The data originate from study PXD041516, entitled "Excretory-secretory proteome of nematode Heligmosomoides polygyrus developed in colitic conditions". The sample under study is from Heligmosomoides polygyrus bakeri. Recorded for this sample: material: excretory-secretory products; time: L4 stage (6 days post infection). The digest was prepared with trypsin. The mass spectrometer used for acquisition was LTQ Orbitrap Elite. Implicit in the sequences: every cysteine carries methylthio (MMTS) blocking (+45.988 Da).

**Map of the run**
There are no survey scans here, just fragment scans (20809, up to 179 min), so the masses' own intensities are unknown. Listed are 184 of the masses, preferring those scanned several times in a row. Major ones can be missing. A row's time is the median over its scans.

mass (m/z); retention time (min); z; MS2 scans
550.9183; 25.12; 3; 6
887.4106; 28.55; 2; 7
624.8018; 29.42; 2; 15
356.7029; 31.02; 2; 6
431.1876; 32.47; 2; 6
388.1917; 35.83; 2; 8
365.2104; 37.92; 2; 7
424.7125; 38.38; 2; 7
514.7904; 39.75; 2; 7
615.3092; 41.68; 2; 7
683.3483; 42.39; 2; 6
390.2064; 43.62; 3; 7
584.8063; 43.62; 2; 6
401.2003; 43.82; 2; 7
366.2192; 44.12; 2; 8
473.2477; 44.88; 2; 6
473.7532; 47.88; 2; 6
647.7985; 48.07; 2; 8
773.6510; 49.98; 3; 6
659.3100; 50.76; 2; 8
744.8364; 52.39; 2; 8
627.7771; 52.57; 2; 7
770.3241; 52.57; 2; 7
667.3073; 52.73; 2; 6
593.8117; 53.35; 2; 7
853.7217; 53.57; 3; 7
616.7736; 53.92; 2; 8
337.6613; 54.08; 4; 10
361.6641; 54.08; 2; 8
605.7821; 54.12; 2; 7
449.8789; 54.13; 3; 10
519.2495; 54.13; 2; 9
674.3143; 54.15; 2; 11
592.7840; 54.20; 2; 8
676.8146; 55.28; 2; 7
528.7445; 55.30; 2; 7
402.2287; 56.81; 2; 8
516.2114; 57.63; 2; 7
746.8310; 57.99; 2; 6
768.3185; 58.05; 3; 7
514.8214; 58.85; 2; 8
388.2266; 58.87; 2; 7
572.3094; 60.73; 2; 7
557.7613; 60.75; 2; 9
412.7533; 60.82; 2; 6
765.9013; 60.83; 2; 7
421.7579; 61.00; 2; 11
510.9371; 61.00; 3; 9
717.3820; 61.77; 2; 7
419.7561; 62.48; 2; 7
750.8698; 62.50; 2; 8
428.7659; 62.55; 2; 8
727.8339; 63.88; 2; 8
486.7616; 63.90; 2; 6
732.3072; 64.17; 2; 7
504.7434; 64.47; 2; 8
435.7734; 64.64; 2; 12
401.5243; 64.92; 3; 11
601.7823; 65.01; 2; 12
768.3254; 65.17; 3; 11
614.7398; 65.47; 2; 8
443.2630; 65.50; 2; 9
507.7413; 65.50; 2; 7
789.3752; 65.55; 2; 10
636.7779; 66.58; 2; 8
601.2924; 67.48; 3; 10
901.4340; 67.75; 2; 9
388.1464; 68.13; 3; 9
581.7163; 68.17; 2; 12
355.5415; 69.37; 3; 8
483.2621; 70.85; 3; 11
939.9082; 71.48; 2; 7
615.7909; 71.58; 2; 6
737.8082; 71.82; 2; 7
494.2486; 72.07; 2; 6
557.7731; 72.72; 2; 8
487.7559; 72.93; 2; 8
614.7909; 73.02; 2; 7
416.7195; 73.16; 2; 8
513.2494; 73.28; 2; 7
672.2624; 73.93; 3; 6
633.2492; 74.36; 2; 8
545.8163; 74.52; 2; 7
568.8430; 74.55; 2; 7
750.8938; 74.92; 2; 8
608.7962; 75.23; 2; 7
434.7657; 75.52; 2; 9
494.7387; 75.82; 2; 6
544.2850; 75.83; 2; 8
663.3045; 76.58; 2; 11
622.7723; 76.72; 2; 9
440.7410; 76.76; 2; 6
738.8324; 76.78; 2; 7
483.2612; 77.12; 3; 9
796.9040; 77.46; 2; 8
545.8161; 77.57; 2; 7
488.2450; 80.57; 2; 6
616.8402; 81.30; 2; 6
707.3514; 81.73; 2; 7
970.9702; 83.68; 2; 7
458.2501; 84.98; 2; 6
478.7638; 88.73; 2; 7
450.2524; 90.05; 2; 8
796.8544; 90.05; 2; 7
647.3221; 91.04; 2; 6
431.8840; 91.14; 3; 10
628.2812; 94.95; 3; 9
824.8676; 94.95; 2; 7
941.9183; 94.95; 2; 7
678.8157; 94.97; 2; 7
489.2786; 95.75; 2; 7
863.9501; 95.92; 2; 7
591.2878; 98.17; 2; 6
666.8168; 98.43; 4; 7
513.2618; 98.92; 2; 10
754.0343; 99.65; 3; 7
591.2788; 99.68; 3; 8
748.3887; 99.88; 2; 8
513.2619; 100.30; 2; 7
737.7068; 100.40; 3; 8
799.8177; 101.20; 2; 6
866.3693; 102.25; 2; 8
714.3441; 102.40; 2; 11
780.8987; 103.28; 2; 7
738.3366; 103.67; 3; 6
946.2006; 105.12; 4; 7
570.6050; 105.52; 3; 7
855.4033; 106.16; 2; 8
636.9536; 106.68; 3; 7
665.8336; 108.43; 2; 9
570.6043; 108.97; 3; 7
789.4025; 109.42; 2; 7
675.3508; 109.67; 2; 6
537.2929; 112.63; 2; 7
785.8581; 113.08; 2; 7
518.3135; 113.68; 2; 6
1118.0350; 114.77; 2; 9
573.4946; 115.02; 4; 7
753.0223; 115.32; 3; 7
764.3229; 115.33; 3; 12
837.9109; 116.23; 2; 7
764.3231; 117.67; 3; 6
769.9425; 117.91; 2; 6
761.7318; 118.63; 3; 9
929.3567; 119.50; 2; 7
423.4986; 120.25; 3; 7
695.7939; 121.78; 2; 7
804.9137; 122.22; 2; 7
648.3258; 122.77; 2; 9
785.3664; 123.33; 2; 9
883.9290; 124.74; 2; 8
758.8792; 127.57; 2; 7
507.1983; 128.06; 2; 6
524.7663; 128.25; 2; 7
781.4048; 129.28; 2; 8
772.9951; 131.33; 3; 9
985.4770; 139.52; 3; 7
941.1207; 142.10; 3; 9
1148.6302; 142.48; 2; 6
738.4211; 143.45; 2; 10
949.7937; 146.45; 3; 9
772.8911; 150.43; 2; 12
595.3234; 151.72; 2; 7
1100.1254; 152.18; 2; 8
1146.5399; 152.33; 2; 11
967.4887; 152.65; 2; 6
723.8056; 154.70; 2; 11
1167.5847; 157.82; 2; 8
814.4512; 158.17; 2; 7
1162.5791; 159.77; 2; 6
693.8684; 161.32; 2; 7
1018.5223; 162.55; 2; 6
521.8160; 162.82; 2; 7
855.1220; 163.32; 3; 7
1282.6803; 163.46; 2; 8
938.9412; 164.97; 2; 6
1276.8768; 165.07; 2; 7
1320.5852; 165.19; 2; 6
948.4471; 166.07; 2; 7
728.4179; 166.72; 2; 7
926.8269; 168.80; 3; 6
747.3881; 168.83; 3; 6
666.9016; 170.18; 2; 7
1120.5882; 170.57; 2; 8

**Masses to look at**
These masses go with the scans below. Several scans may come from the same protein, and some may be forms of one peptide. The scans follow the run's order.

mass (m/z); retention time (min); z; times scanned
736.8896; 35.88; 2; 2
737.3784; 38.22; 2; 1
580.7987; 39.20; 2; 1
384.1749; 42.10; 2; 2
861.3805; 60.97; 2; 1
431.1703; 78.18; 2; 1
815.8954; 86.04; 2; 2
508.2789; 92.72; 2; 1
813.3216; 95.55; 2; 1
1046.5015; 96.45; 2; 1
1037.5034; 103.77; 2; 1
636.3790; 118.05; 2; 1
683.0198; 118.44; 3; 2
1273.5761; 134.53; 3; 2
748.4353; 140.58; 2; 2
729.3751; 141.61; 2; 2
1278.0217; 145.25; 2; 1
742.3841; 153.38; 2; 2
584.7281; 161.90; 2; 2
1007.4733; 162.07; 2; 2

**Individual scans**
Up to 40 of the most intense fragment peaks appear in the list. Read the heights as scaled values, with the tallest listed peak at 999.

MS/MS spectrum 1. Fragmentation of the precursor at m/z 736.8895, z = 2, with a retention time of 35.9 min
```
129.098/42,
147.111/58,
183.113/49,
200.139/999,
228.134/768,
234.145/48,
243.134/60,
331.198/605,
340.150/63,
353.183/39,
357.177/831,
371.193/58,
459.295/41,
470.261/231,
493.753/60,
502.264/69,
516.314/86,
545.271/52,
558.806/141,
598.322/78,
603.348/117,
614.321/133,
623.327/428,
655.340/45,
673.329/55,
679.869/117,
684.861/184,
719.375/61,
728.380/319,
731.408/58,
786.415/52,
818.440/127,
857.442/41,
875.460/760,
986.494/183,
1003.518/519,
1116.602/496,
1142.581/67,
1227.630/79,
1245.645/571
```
Peptide call: NIELQGSQSGKPSK, confident
From: Peptidyl-prolyl cis-trans isomerase (A0A183FEJ2)
Marked peaks:
- 147.111: y(1)
- 200.139: a(2)
- 228.134: b(2)
- 234.145: y(2)
- 243.134: internal-IE
- 331.198: y(3)
- 340.150: b(3)-17
- 353.183: internal-ELQ-18
- 357.177: b(3)
- 371.193: internal-ELQ
- 459.295: y(4)
- 470.261: b(4)
- 493.753: y(10)-17^2
- 502.264: y(10)^2
- 516.314: y(5)
- 558.806: y(11)^2
- 598.322: b(5)
- 603.348: y(6)
- 614.321: y(12)-18^2
- 623.327: y(12)^2
- 655.340: b(6)
- 679.869: y(13)^2
- 728.380: precursor-17^2
- 731.408: y(7)
- 818.440: y(8)
- 857.442: y(9)-18
- 875.460: y(9)
- 986.494: y(10)-17
- 1003.518: y(10)
- 1116.602: y(11)
- 1142.581: b(11)
- 1227.630: y(12)-18
- 1245.645: y(12)

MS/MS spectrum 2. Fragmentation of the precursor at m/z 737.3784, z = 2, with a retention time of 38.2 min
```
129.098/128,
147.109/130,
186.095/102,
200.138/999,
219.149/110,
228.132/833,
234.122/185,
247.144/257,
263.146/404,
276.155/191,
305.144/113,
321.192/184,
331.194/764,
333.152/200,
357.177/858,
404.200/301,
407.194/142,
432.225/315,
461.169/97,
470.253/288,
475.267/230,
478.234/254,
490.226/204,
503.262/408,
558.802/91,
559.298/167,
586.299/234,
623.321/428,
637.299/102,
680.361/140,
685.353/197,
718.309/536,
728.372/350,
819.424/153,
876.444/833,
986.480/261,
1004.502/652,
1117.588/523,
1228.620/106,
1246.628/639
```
Relative to scan 1, this peptide measures about 0.98 Da heavier. The peaks in common include that scan's b(2), b(3) and y(3). Shifted by that mass, divided by the ion's charge: that scan's y(8) to 819.424, y(9) to 876.444, y(10) to 1004.502, y(11) to 1117.588, y(11)^2 to 559.298.
Peptide call: NIELQGSQ[+0.9840]SGKPSK, probable
From: Peptidyl-prolyl cis-trans isomerase (A0A183FEJ2)
Marked peaks:
- 200.138: a(2)
- 228.132: b(2)
- 331.194: y(3)
- 357.177: b(3)
- 559.298: y(11)^2
- 680.361: y(13)^2
- 728.372: precursor-18^2
- 819.424: y(8)
- 876.444: y(9)
- 986.480: y(10)-18
- 1004.502: y(10)
- 1117.588: y(11)
- 1228.620: y(12)-18
- 1246.628: y(12)

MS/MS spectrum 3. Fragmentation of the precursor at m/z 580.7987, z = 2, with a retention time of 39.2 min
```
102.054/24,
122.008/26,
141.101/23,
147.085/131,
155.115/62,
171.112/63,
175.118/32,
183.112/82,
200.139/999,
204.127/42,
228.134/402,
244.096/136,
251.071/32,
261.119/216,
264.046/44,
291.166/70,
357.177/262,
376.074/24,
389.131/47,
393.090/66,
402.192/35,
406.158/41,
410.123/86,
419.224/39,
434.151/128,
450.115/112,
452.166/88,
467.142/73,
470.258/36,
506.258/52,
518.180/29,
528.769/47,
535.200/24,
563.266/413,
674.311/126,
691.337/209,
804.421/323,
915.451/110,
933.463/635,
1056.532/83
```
Relative to scan 1, the neutral mass is about 312.18 Da lighter. Shared peaks include that scan's b(2), b(3) and b(4). Shifted by that mass: that scan's y(6) to 291.166 (y(3) here), y(7) to 419.224 (y(4) here), y(8) to 506.258 (y(5) here), y(10) to 691.337 (y(7) here), y(11) to 804.421 (y(8) here).
Peptide call: NIELQGSQSGK, confident
From: Peptidyl-prolyl cis-trans isomerase (A0A183FEJ2)
Marked peaks:
- 102.054: imm. E
- 200.139: a(2)
- 228.134: b(2)
- 291.166: y(3)
- 357.177: b(3)
- 419.224: y(4)
- 470.258: b(4)
- 506.258: y(5)
- 674.311: y(7)-17
- 691.337: y(7)
- 804.421: y(8)
- 915.451: y(9)-18
- 933.463: y(9)

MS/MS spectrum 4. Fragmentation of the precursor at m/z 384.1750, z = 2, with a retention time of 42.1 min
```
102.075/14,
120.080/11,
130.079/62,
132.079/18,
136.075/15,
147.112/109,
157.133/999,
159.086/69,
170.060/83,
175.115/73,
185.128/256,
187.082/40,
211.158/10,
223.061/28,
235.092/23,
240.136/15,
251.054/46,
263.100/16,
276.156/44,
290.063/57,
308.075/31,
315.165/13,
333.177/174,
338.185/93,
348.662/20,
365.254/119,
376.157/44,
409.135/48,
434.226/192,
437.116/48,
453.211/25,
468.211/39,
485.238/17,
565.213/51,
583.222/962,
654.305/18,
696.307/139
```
Peptide call: ALCTGEK, confident
From: Peptidyl-prolyl cis-trans isomerase (A0A183FEJ2)
Marked peaks:
- 147.112: y(1)
- 157.133: a(2)
- 185.128: b(2)
- 251.054: internal-CT
- 276.156: y(2)
- 290.063: internal-CTG-18
- 308.075: internal-CTG
- 315.165: y(3)-18
- 333.177: y(3)
- 434.226: y(4)
- 437.116: internal-CTGE
- 565.213: y(5)-18
- 583.222: y(5)
- 696.307: y(6)

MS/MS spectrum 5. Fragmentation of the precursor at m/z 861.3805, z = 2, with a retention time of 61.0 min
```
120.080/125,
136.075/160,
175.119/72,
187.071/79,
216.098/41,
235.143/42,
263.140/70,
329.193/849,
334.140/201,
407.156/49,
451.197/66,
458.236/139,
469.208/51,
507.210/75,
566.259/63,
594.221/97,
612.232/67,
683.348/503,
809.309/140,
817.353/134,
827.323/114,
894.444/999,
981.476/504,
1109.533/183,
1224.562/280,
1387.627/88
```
Peptide call: EGFYDQSPNPQEPGR with an M+1 precursor, confident
From: VWFA domain-containing protein (HPBE_LOCUS5306, A0A3P8AHZ4)
Marked peaks:
- 120.080: imm. F
- 136.075: imm. Y
- 175.119: y(1)
- 187.071: b(2)
- 216.098: internal-QS
- 329.193: y(3)
- 334.140: b(3)
- 407.156: internal-YDQ
- 458.236: y(4)
- 469.208: internal-NPQE
- 566.259: internal-PNPQE
- 594.221: b(5)-18
- 612.232: b(5)
- 683.348: y(6)
- 809.309: b(7)-18
- 827.323: b(7)
- 894.444: y(8)
- 981.476: y(9)
- 1109.533: y(10)
- 1224.562: y(11)
- 1387.627: y(12)

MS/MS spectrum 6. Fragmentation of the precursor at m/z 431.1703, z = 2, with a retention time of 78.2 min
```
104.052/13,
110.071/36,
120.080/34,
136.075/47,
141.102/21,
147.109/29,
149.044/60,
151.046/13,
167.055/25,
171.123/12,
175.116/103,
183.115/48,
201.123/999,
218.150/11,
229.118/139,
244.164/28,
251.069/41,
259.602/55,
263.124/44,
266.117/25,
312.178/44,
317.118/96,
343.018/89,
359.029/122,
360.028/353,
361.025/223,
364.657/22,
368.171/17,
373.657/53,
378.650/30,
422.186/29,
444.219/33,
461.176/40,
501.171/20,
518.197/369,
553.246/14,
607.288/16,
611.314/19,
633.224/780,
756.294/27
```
Peptide call: DLDGCHR, confident
From: Nuclear disruption protein (HPBE_LOCUS1603, A0A183F610)
Marked peaks:
- 110.071: imm. H
- 201.123: a(2)
- 229.118: b(2)
- 259.602: y(4)^2
- 312.178: y(2)
- 317.118: y(5)^2
- 373.657: y(6)^2
- 461.176: y(3)
- 501.171: y(4)-17
- 518.197: y(4)
- 633.224: y(5)

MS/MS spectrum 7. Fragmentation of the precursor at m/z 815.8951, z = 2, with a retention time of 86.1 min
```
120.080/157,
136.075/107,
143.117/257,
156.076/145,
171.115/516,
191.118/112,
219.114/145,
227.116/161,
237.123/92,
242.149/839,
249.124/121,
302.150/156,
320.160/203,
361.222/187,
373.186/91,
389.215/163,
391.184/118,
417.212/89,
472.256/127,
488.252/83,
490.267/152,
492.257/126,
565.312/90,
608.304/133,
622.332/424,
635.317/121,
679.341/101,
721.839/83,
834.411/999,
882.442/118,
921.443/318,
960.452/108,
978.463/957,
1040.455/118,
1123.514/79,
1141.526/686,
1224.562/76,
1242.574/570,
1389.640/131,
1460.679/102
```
Peptide call: AVAFTYGSPDGPQIAH, confident
From: Nuclear disruption protein (HPBE_LOCUS1603, A0A183F610)
Marked peaks:
- 120.080: imm. F
- 136.075: imm. Y
- 143.117: a(2)
- 156.076: y(1)
- 171.115: b(2)
- 191.118: internal-AF-28
- 219.114: internal-AF
- 227.116: y(2)
- 242.149: b(3)
- 249.124: internal-FT
- 302.150: internal-AFT-18
- 320.160: internal-AFT
- 361.222: a(4)
- 389.215: b(4)
- 472.256: b(5)-18
- 490.267: b(5)
- 565.312: y(5)
- 608.304: internal-PDGPQI
- 622.332: y(6)
- 635.317: b(6)-18
- 721.839: y(14)-18^2
- 834.411: y(8)
- 921.443: y(9)
- 960.452: y(10)-18
- 978.463: y(10)
- 1123.514: y(11)-18
- 1141.526: y(11)
- 1224.562: y(12)-18
- 1242.574: y(12)
- 1389.640: y(13)
- 1460.679: y(14)

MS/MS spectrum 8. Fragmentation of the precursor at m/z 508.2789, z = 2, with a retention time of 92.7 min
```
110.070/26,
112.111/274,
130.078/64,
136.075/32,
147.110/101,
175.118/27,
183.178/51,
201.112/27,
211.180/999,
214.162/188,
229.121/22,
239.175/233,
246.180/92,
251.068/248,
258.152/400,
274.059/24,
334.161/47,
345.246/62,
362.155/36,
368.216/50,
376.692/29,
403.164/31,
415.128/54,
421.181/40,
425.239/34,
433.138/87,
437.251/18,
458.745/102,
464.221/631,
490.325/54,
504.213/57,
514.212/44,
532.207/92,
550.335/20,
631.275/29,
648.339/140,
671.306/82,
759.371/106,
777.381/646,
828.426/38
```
Peptide call: [+26.0157]-VIEGMDVVK, likely
From: Peptidyl-prolyl cis-trans isomerase (A0A183FEJ2), if the peptide is right
Marked peaks:
- 211.180: a(2)
- 239.175: b(2)
- 246.180: y(2)
- 345.246: y(3)
- 368.216: b(3)
- 403.164: internal-GMDV
- 425.239: b(4)
- 433.138: internal-EGMD
- 648.339: y(6)
- 671.306: b(6)
- 759.371: y(7)-18
- 777.381: y(7)

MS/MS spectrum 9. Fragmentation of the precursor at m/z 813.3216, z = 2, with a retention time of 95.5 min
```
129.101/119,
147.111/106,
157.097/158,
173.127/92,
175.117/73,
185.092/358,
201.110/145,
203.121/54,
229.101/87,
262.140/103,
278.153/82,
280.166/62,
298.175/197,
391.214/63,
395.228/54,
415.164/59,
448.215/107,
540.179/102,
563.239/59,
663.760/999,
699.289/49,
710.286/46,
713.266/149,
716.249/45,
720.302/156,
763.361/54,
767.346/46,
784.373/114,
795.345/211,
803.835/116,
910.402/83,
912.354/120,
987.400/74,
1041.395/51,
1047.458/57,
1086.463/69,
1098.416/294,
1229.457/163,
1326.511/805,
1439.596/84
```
Peptide call: SLNDCHSLAVCEDK, probable
From: VWFA domain-containing protein (HPBE_LOCUS5306, A0A3P8AHZ4)
Marked peaks:
- 129.101: y(1)-18
- 147.111: y(1)
- 173.127: a(2)
- 262.140: y(2)
- 540.179: y(4)
- 710.286: y(6)
- 713.266: y(12)^2
- 716.249: b(6)
- 910.402: y(8)
- 987.400: b(9)
- 1047.458: y(9)
- 1086.463: b(10)

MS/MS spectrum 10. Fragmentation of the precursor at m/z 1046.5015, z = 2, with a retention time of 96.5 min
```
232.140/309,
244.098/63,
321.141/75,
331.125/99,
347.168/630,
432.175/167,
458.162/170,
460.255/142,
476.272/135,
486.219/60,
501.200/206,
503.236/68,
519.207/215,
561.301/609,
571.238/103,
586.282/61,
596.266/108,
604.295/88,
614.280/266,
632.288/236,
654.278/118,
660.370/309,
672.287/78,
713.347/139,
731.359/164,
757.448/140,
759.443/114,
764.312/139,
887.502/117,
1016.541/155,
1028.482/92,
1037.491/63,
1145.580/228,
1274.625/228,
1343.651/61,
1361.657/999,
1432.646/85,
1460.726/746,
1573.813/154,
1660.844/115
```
Peptide call: TSDQSIVSEEEQVVTIN[+0.9840]GR, confident
From: Secreted protein (HPBE_LOCUS25638, A0A183GSH0)
Marked peaks:
- 232.140: y(2)
- 331.125: internal-SDQ
- 347.168: y(3)
- 432.175: b(4)
- 460.255: y(4)
- 486.219: internal-EEQV
- 501.200: b(5)-18
- 519.207: b(5)
- 561.301: y(5)
- 604.295: a(6)
- 614.280: b(6)-18
- 632.288: b(6)
- 660.370: y(6)
- 713.347: b(7)-18
- 731.359: b(7)
- 759.443: y(7)
- 887.502: y(8)
- 1016.541: y(9)
- 1145.580: y(10)
- 1274.625: y(11)
- 1343.651: y(12)-18
- 1361.657: y(12)
- 1432.646: b(13)
- 1460.726: y(13)
- 1573.813: y(14)
- 1660.844: y(15)

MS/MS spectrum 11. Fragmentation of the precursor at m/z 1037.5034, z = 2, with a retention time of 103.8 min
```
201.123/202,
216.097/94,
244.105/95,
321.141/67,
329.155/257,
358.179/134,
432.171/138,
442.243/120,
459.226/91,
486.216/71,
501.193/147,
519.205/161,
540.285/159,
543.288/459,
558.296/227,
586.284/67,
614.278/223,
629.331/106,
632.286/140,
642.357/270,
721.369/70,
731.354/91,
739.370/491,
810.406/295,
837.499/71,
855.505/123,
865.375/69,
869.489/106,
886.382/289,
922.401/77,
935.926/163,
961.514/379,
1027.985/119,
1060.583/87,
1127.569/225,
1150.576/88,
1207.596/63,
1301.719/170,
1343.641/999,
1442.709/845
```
Against scan 10, this peptide measures about 18.00 Da lighter. The peaks in common include that scan's b(4), b(5), b(6) and b(7). Moved by the same mass: scan 10's y(8) to 869.489, y(10) to 1127.569, y(12) to 1343.641, y(13) to 1442.709.
Peptide call: TSDQSIVSEEEQVVTIN[-17.0265]GR, likely
From: Secreted protein (HPBE_LOCUS25638, A0A183GSH0), if the peptide is right
Marked peaks:
- 201.123: internal-SI
- 216.097: internal-QS
- 329.155: y(3)
- 432.171: b(4)
- 442.243: y(4)
- 486.216: internal-EEQV
- 501.193: b(5)-18
- 519.205: b(5)
- 543.288: y(5)
- 614.278: b(6)-18
- 632.286: b(6)
- 642.357: y(6)
- 731.354: b(7)
- 869.489: y(8)
- 1127.569: y(10)
- 1343.641: y(12)
- 1442.709: y(13)

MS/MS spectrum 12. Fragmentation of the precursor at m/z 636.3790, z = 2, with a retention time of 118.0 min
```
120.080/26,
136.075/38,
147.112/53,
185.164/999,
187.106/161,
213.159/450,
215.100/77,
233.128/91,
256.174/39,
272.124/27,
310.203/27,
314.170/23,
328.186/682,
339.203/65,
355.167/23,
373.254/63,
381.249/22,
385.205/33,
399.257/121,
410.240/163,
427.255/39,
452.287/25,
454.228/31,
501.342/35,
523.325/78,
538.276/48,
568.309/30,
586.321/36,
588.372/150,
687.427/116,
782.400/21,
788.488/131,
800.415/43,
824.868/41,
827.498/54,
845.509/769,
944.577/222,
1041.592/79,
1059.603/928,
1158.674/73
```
Peptide call: LVDVGTVSQLLK, confident
From: Sulfurtransferase (HPBE_LOCUS18672, A0A183G9P4)
Marked peaks:
- 147.112: y(1)
- 185.164: a(2)
- 187.106: internal-VS
- 213.159: b(2)
- 272.124: internal-DVG
- 314.170: internal-VDV
- 328.186: b(3)
- 399.257: a(4)
- 427.255: b(4)
- 501.342: y(4)
- 588.372: y(5)
- 788.488: y(7)
- 827.498: y(8)-18
- 845.509: y(8)
- 944.577: y(9)
- 1041.592: y(10)-18
- 1059.603: y(10)
- 1158.674: y(11)

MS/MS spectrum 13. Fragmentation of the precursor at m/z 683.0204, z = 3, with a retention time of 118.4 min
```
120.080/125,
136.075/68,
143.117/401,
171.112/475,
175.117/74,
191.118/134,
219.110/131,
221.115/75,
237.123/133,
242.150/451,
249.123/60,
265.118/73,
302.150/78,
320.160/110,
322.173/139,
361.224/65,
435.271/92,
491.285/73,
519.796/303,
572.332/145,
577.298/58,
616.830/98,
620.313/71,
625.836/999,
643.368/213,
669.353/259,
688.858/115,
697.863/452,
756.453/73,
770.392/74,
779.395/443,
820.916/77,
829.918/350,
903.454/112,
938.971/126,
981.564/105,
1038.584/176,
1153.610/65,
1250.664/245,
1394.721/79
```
Relative to scan 7, this peptide measures about 416.26 Da heavier. The peaks in common include scan 7's b(2) and b(3). Shifted by that mass: scan 7's y(1) to 572.332 (y(4) here), y(2) to 643.368 (y(5) here), y(5) to 981.564 (y(8) here), y(6) to 1038.584 (y(9) here), y(8) to 1250.664 (y(11) here).
Peptide call: AVAFTYGSPDGPQIAHLFR, confident
From: Nuclear disruption protein (HPBE_LOCUS1603, A0A183F610)
Marked peaks:
- 120.080: imm. F
- 136.075: imm. Y
- 143.117: a(2)
- 171.112: b(2)
- 175.117: y(1)
- 237.123: internal-TY-28
- 242.150: b(3)
- 249.123: internal-FT
- 265.118: internal-TY
- 302.150: internal-AFT-18
- 320.160: internal-AFT
- 435.271: y(3)
- 491.285: y(8)^2
- 519.796: y(9)^2
- 572.332: y(4)
- 616.830: y(11)-18^2
- 625.836: y(11)^2
- 643.368: y(5)
- 669.353: y(12)^2
- 688.858: y(13)-18^2
- 697.863: y(13)^2
- 756.453: y(6)
- 770.392: y(14)-18^2
- 779.395: y(14)^2
- 820.916: y(15)-18^2
- 829.918: y(15)^2
- 903.454: y(16)^2
- 938.971: y(17)^2
- 981.564: y(8)
- 1038.584: y(9)
- 1153.610: y(10)
- 1250.664: y(11)
- 1394.721: y(13)

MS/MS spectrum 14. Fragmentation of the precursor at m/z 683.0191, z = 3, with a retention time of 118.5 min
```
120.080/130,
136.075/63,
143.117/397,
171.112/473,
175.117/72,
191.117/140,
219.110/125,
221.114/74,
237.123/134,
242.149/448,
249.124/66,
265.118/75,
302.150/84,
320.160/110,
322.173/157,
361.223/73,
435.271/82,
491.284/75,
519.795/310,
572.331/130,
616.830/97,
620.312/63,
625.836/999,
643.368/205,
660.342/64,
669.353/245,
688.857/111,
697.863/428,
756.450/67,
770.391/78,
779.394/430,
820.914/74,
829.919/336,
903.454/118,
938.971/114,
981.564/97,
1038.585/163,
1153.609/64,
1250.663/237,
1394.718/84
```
The same precursor as scan 13 and at about the same time. Shared peaks include scan 13's y(11)^2, y(12)^2, y(13), y(13)^2, y(14)^2, y(15)^2, y(16)^2 and y(17)^2.
Peptide call: AVAFTYGSPDGPQIAHLFR, confident
From: Nuclear disruption protein (HPBE_LOCUS1603, A0A183F610)
Marked peaks:
- 120.080: imm. F
- 136.075: imm. Y
- 143.117: a(2)
- 171.112: b(2)
- 175.117: y(1)
- 237.123: internal-TY-28
- 242.149: b(3)
- 249.124: internal-FT
- 265.118: internal-TY
- 302.150: internal-AFT-18
- 320.160: internal-AFT
- 435.271: y(3)
- 491.284: y(8)^2
- 519.795: y(9)^2
- 572.331: y(4)
- 616.830: y(11)-18^2
- 625.836: y(11)^2
- 643.368: y(5)
- 660.342: y(12)-18^2
- 669.353: y(12)^2
- 688.857: y(13)-18^2
- 697.863: y(13)^2
- 756.450: y(6)
- 770.391: y(14)-18^2
- 779.394: y(14)^2
- 820.914: y(15)-18^2
- 829.919: y(15)^2
- 903.454: y(16)^2
- 938.971: y(17)^2
- 981.564: y(8)
- 1038.585: y(9)
- 1153.609: y(10)
- 1250.663: y(11)
- 1394.718: y(13)

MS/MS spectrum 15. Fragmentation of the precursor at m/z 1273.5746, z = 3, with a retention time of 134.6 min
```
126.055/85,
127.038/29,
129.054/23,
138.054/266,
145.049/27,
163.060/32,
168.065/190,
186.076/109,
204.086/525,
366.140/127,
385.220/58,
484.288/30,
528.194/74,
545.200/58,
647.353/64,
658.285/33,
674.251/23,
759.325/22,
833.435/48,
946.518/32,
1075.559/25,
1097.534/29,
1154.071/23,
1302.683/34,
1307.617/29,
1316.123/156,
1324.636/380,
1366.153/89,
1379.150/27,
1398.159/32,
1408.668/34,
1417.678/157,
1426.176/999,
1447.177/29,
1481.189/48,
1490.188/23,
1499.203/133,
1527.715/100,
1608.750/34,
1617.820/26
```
Peptide call: not identified

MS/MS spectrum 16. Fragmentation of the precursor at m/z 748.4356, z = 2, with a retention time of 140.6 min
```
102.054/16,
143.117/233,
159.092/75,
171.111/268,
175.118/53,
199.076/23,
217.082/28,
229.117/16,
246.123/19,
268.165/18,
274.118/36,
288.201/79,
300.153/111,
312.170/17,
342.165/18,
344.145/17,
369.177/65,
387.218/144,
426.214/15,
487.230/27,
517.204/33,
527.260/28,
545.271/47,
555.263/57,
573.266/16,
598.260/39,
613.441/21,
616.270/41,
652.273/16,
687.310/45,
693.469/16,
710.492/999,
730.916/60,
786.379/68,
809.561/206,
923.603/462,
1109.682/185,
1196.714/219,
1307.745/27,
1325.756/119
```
Peptide call: AVESWNVPLLVIR, confident
From: VWFA domain-containing protein (HPBE_LOCUS5306, A0A3P8AHZ4)
Marked peaks:
- 102.054: imm. E
- 143.117: a(2)
- 159.092: imm. W
- 171.111: b(2)
- 175.118: y(1)
- 217.082: internal-ES
- 229.117: internal-VE
- 246.123: internal-SW-28
- 274.118: internal-SW
- 288.201: y(2)
- 300.153: b(3)
- 369.177: b(4)-18
- 487.230: internal-SWNV
- 517.204: internal-ESWN
- 545.271: a(5)
- 573.266: b(5)
- 613.441: y(5)
- 687.310: b(6)
- 693.469: y(6)-17
- 710.492: y(6)
- 786.379: b(7)
- 809.561: y(7)
- 923.603: y(8)
- 1109.682: y(9)
- 1196.714: y(10)
- 1307.745: y(11)-18
- 1325.756: y(11)

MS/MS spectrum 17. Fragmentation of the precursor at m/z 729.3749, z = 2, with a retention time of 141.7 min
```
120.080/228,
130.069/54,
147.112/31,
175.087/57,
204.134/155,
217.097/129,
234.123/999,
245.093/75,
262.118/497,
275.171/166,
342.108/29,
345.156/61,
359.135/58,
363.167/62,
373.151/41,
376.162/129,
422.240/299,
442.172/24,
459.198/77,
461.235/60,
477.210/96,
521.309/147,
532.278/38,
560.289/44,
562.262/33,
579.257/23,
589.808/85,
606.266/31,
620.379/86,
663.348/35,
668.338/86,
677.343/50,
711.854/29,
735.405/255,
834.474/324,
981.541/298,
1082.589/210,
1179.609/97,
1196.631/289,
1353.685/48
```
Peptide call: NFNTFVDVVFAGK, confident
From: Nuclear disruption protein (HPBE_LOCUS1603, A0A183F610)
Marked peaks:
- 120.080: imm. F
- 147.112: y(1)
- 204.134: y(2)
- 234.123: a(2)
- 245.093: b(2)-17
- 262.118: b(2)
- 275.171: y(3)
- 345.156: internal-FNT-18
- 359.135: b(3)-17
- 363.167: internal-FNT
- 376.162: b(3)
- 422.240: y(4)
- 459.198: b(4)-18
- 477.210: b(4)
- 521.309: y(5)
- 606.266: b(5)-18
- 620.379: y(6)
- 663.348: y(12)-18^2
- 735.405: y(7)
- 834.474: y(8)
- 981.541: y(9)
- 1082.589: y(10)
- 1179.609: y(11)-17
- 1196.631: y(11)

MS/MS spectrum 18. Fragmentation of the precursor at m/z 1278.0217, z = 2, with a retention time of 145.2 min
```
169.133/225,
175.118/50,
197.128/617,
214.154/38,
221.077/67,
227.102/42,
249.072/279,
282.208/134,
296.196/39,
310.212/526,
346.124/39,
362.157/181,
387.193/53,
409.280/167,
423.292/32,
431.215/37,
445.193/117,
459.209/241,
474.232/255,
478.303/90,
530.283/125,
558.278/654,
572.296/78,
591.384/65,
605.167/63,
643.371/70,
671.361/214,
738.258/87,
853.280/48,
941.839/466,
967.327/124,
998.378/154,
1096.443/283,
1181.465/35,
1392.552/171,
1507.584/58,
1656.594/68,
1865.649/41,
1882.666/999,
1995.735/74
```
Peptide call: VCIPVIPECDNPTLNDCDSPDR with an M+2 precursor, confident
From: VWFA domain-containing protein (HPBE_LOCUS5306, A0A3P8AHZ4)
Marked peaks:
- 169.133: internal-PV-28
- 175.118: y(1)
- 197.128: internal-PV
- 221.077: a(2)
- 227.102: internal-PE
- 249.072: b(2)
- 310.212: internal-IPV
- 362.157: b(3)
- 387.193: y(3)
- 431.215: a(4)
- 459.209: b(4)
- 474.232: y(4)
- 530.283: a(5)
- 558.278: b(5)
- 605.167: internal-PECDN
- 643.371: a(6)
- 671.361: b(6)
- 738.258: y(6)
- 853.280: y(7)
- 941.839: y(16)^2
- 967.327: y(8)
- 998.378: y(17)^2
- 1096.443: y(19)^2
- 1181.465: y(10)
- 1392.552: y(12)
- 1507.584: y(13)
- 1656.594: y(14)
- 1865.649: y(16)-17
- 1882.666: y(16)
- 1995.735: y(17)

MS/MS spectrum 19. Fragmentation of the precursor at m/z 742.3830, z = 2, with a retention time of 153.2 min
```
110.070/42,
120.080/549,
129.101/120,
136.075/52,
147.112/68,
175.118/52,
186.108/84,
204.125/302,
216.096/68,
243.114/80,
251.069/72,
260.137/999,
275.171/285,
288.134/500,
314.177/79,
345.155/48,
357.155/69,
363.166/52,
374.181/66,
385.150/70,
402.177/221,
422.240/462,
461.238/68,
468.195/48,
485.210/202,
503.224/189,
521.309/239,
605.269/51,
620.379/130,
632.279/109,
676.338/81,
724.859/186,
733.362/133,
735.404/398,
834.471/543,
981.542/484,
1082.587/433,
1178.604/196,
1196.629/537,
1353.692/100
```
Compared with scan 17, this peptide measures about 26.02 Da heavier. Shared peaks include that scan's y(4), y(5), y(6), y(7), y(8), y(9), y(10) and y(11). Shifted by that mass: scan 17's b(2) to 288.134, b(3) to 402.177, b(4) to 503.224.
Peptide call: [+26.0157]-NFNTFVDVVFAGK, likely
From: Nuclear disruption protein (HPBE_LOCUS1603, A0A183F610), if the peptide is right
Marked peaks:
- 120.080: imm. F
- 129.101: y(1)-18
- 147.112: y(1)
- 216.096: internal-NT
- 260.137: a(2)
- 275.171: y(3)
- 288.134: b(2)
- 345.155: internal-FNT-18
- 363.166: internal-FNT
- 374.181: a(3)
- 385.150: b(3)-17
- 402.177: b(3)
- 422.240: y(4)
- 461.238: internal-FVDV
- 485.210: b(4)-18
- 503.224: b(4)
- 521.309: y(5)
- 620.379: y(6)
- 632.279: b(5)-18
- 735.404: y(7)
- 834.471: y(8)
- 981.542: y(9)
- 1082.587: y(10)
- 1196.629: y(11)

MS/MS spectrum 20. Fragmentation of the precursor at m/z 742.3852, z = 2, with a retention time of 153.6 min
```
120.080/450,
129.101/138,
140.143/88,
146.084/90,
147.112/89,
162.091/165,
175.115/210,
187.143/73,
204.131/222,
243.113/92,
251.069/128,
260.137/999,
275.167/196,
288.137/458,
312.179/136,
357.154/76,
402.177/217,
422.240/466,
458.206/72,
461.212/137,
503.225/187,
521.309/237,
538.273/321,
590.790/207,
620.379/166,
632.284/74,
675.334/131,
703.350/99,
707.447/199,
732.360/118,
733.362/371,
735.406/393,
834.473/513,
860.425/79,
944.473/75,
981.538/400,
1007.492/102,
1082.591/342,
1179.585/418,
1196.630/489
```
Against scan 17, the neutral mass is about 26.02 Da heavier. Shared peaks include scan 17's y(4), y(5), y(6), y(7), y(8), y(9), y(10) and y(11). Moved by the same mass: that scan's b(2) to 288.137, b(3) to 402.177, b(4) to 503.225.
Peptide call: [+26.0157]-NFNTFVDVVFAGK, probable
From: Nuclear disruption protein (HPBE_LOCUS1603, A0A183F610)
Marked peaks:
- 120.080: imm. F
- 129.101: y(1)-18
- 147.112: y(1)
- 204.131: y(2)
- 260.137: a(2)
- 275.167: y(3)
- 288.137: b(2)
- 402.177: b(3)
- 422.240: y(4)
- 503.225: b(4)
- 521.309: y(5)
- 620.379: y(6)
- 632.284: b(5)-18
- 735.406: y(7)
- 834.473: y(8)
- 981.538: y(9)
- 1082.591: y(10)
- 1196.630: y(11)

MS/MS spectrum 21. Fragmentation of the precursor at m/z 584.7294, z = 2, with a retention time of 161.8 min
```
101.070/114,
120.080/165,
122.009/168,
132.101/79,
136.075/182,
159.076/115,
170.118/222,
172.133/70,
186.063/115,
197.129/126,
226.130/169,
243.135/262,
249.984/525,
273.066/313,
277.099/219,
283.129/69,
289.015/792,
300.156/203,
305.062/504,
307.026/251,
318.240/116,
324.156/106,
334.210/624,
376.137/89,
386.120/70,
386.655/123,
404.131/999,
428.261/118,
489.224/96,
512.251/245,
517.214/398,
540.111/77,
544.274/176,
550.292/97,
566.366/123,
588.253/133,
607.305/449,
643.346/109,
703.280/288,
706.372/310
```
Peptide call: [+26.0157]-ECVIADCGQL, probable
From: Peptidyl-prolyl cis-trans isomerase (A0A183FEJ2)
Marked peaks:
- 101.070: imm. Q
- 132.101: y(1)
- 243.135: y(2)-17
- 300.156: y(3)-17
- 305.062: b(2)
- 376.137: a(3)
- 386.120: b(3)-18
- 404.131: b(3)
- 517.214: b(4)
- 588.253: b(5)
- 703.280: b(6)

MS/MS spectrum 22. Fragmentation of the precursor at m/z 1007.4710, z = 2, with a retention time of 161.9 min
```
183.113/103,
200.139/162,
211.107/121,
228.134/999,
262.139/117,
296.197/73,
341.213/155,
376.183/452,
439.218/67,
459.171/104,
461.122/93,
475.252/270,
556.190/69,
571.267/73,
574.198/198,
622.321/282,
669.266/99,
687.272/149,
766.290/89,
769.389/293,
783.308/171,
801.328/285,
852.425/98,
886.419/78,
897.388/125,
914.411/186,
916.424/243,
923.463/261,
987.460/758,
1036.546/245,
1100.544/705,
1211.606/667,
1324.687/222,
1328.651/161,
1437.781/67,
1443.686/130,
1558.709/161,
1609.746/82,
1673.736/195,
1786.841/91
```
Peptide call: LNLDDDDIIAM[+15.9949]FFVNDK, probable
From: Nuclear disruption protein (HPBE_LOCUS1603, A0A183F610)
Marked peaks:
- 200.139: a(2)
- 211.107: b(2)-17
- 228.134: b(2)
- 262.139: y(2)
- 376.183: y(3)
- 439.218: b(4)-17
- 459.171: internal-LDDD
- 475.252: y(4)
- 571.267: b(5)
- 622.321: y(5)
- 669.266: b(6)-17
- 769.389: y(6)
- 783.308: b(7)-18
- 801.328: b(7)
- 852.425: y(7)-64
- 886.419: a(8)
- 897.388: b(8)-17
- 914.411: b(8)
- 916.424: y(7)
- 923.463: y(8)-64
- 987.460: y(8)
- 1036.546: y(9)-64
- 1100.544: y(9)
- 1328.651: y(11)
- 1443.686: y(12)
- 1558.709: y(13)
- 1609.746: y(14)-64
- 1673.736: y(14)

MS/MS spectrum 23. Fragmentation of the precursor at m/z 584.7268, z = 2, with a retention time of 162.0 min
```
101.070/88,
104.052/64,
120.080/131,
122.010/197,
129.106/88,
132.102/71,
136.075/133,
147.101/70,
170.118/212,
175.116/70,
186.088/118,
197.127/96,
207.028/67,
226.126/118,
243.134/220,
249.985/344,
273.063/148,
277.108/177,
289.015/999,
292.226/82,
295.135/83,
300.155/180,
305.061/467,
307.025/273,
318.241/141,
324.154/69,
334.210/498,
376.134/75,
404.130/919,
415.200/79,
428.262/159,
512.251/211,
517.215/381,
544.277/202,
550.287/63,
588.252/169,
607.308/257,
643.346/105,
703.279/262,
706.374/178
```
Same precursor as scan 21 and at about the same time. Shared peaks include that scan's b(2), b(3), b(4), b(5), b(6) and y(1).
Peptide call: [+26.0157]-ECVIADCGQL, probable
From: Peptidyl-prolyl cis-trans isomerase (A0A183FEJ2)
Marked peaks:
- 101.070: imm. Q
- 132.102: y(1)
- 243.134: y(2)-17
- 300.155: y(3)-17
- 305.061: b(2)
- 376.134: a(3)
- 404.130: b(3)
- 517.215: b(4)
- 588.252: b(5)
- 703.279: b(6)

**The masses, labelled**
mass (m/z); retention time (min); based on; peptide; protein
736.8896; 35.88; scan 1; NIELQGSQSGKPSK; Peptidyl-prolyl cis-trans isomerase (A0A183FEJ2)
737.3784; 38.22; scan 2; NIELQGSQ[+0.9840]SGKPSK; Peptidyl-prolyl cis-trans isomerase (A0A183FEJ2)
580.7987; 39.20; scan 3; NIELQGSQSGK; Peptidyl-prolyl cis-trans isomerase (A0A183FEJ2)
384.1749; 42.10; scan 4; ALCTGEK; Peptidyl-prolyl cis-trans isomerase (A0A183FEJ2)
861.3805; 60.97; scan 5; EGFYDQSPNPQEPGR with an M+1 precursor; VWFA domain-containing protein (A0A3P8AHZ4)
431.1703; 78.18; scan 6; DLDGCHR; Nuclear disruption protein (A0A183F610)
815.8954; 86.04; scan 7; AVAFTYGSPDGPQIAH; Nuclear disruption protein (A0A183F610)
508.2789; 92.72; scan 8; [+26.0157]-VIEGMDVVK (uncertain); Peptidyl-prolyl cis-trans isomerase (A0A183FEJ2), if the peptide is right
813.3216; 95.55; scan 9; SLNDCHSLAVCEDK; VWFA domain-containing protein (A0A3P8AHZ4)
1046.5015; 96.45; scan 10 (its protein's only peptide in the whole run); TSDQSIVSEEEQVVTIN[+0.9840]GR; Secreted protein (A0A183GSH0) (rests on one peptide)
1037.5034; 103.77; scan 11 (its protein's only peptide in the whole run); TSDQSIVSEEEQVVTIN[-17.0265]GR (uncertain); Secreted protein (A0A183GSH0), if the peptide is right (rests on one peptide)
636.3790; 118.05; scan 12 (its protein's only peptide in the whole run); LVDVGTVSQLLK; Sulfurtransferase (A0A183G9P4) (rests on one peptide)
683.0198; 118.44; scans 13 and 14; AVAFTYGSPDGPQIAHLFR; Nuclear disruption protein (A0A183F610)
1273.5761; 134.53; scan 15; unknown; -
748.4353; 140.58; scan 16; AVESWNVPLLVIR; VWFA domain-containing protein (A0A3P8AHZ4)
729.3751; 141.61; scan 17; NFNTFVDVVFAGK; Nuclear disruption protein (A0A183F610)
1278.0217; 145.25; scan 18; VCIPVIPECDNPTLNDCDSPDR with an M+2 precursor; VWFA domain-containing protein (A0A3P8AHZ4)
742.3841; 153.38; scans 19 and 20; [+26.0157]-NFNTFVDVVFAGK; Nuclear disruption protein (A0A183F610)
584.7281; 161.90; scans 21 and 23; [+26.0157]-ECVIADCGQL; Peptidyl-prolyl cis-trans isomerase (A0A183FEJ2)
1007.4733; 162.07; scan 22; LNLDDDDIIAM[+15.9949]FFVNDK; Nuclear disruption protein (A0A183F610)

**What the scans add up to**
- Scans 1, 2, 3, 4, 21 and 23: 4 peptides of Peptidyl-prolyl cis-trans isomerase (A0A183FEJ2). These scans cover residues 69-75 and 179-202 of its 202 residues. Scan 8 may belong here too.
- Scans 5, 9, 16 and 18: 4 peptides of VWFA domain-containing protein (HPBE_LOCUS5306, A0A3P8AHZ4). These scans cover residues 786-807, 1650-1663, 1818-1832 and 2074-2086 of its 2640 residues.
- Scans 6, 7, 13, 14, 17, 20 and 22: 5 peptides of Nuclear disruption protein (HPBE_LOCUS1603, A0A183F610). These scans cover residues 8-14, 38-67 and 73-91 of its 114 residues. Scan 19 may belong here too.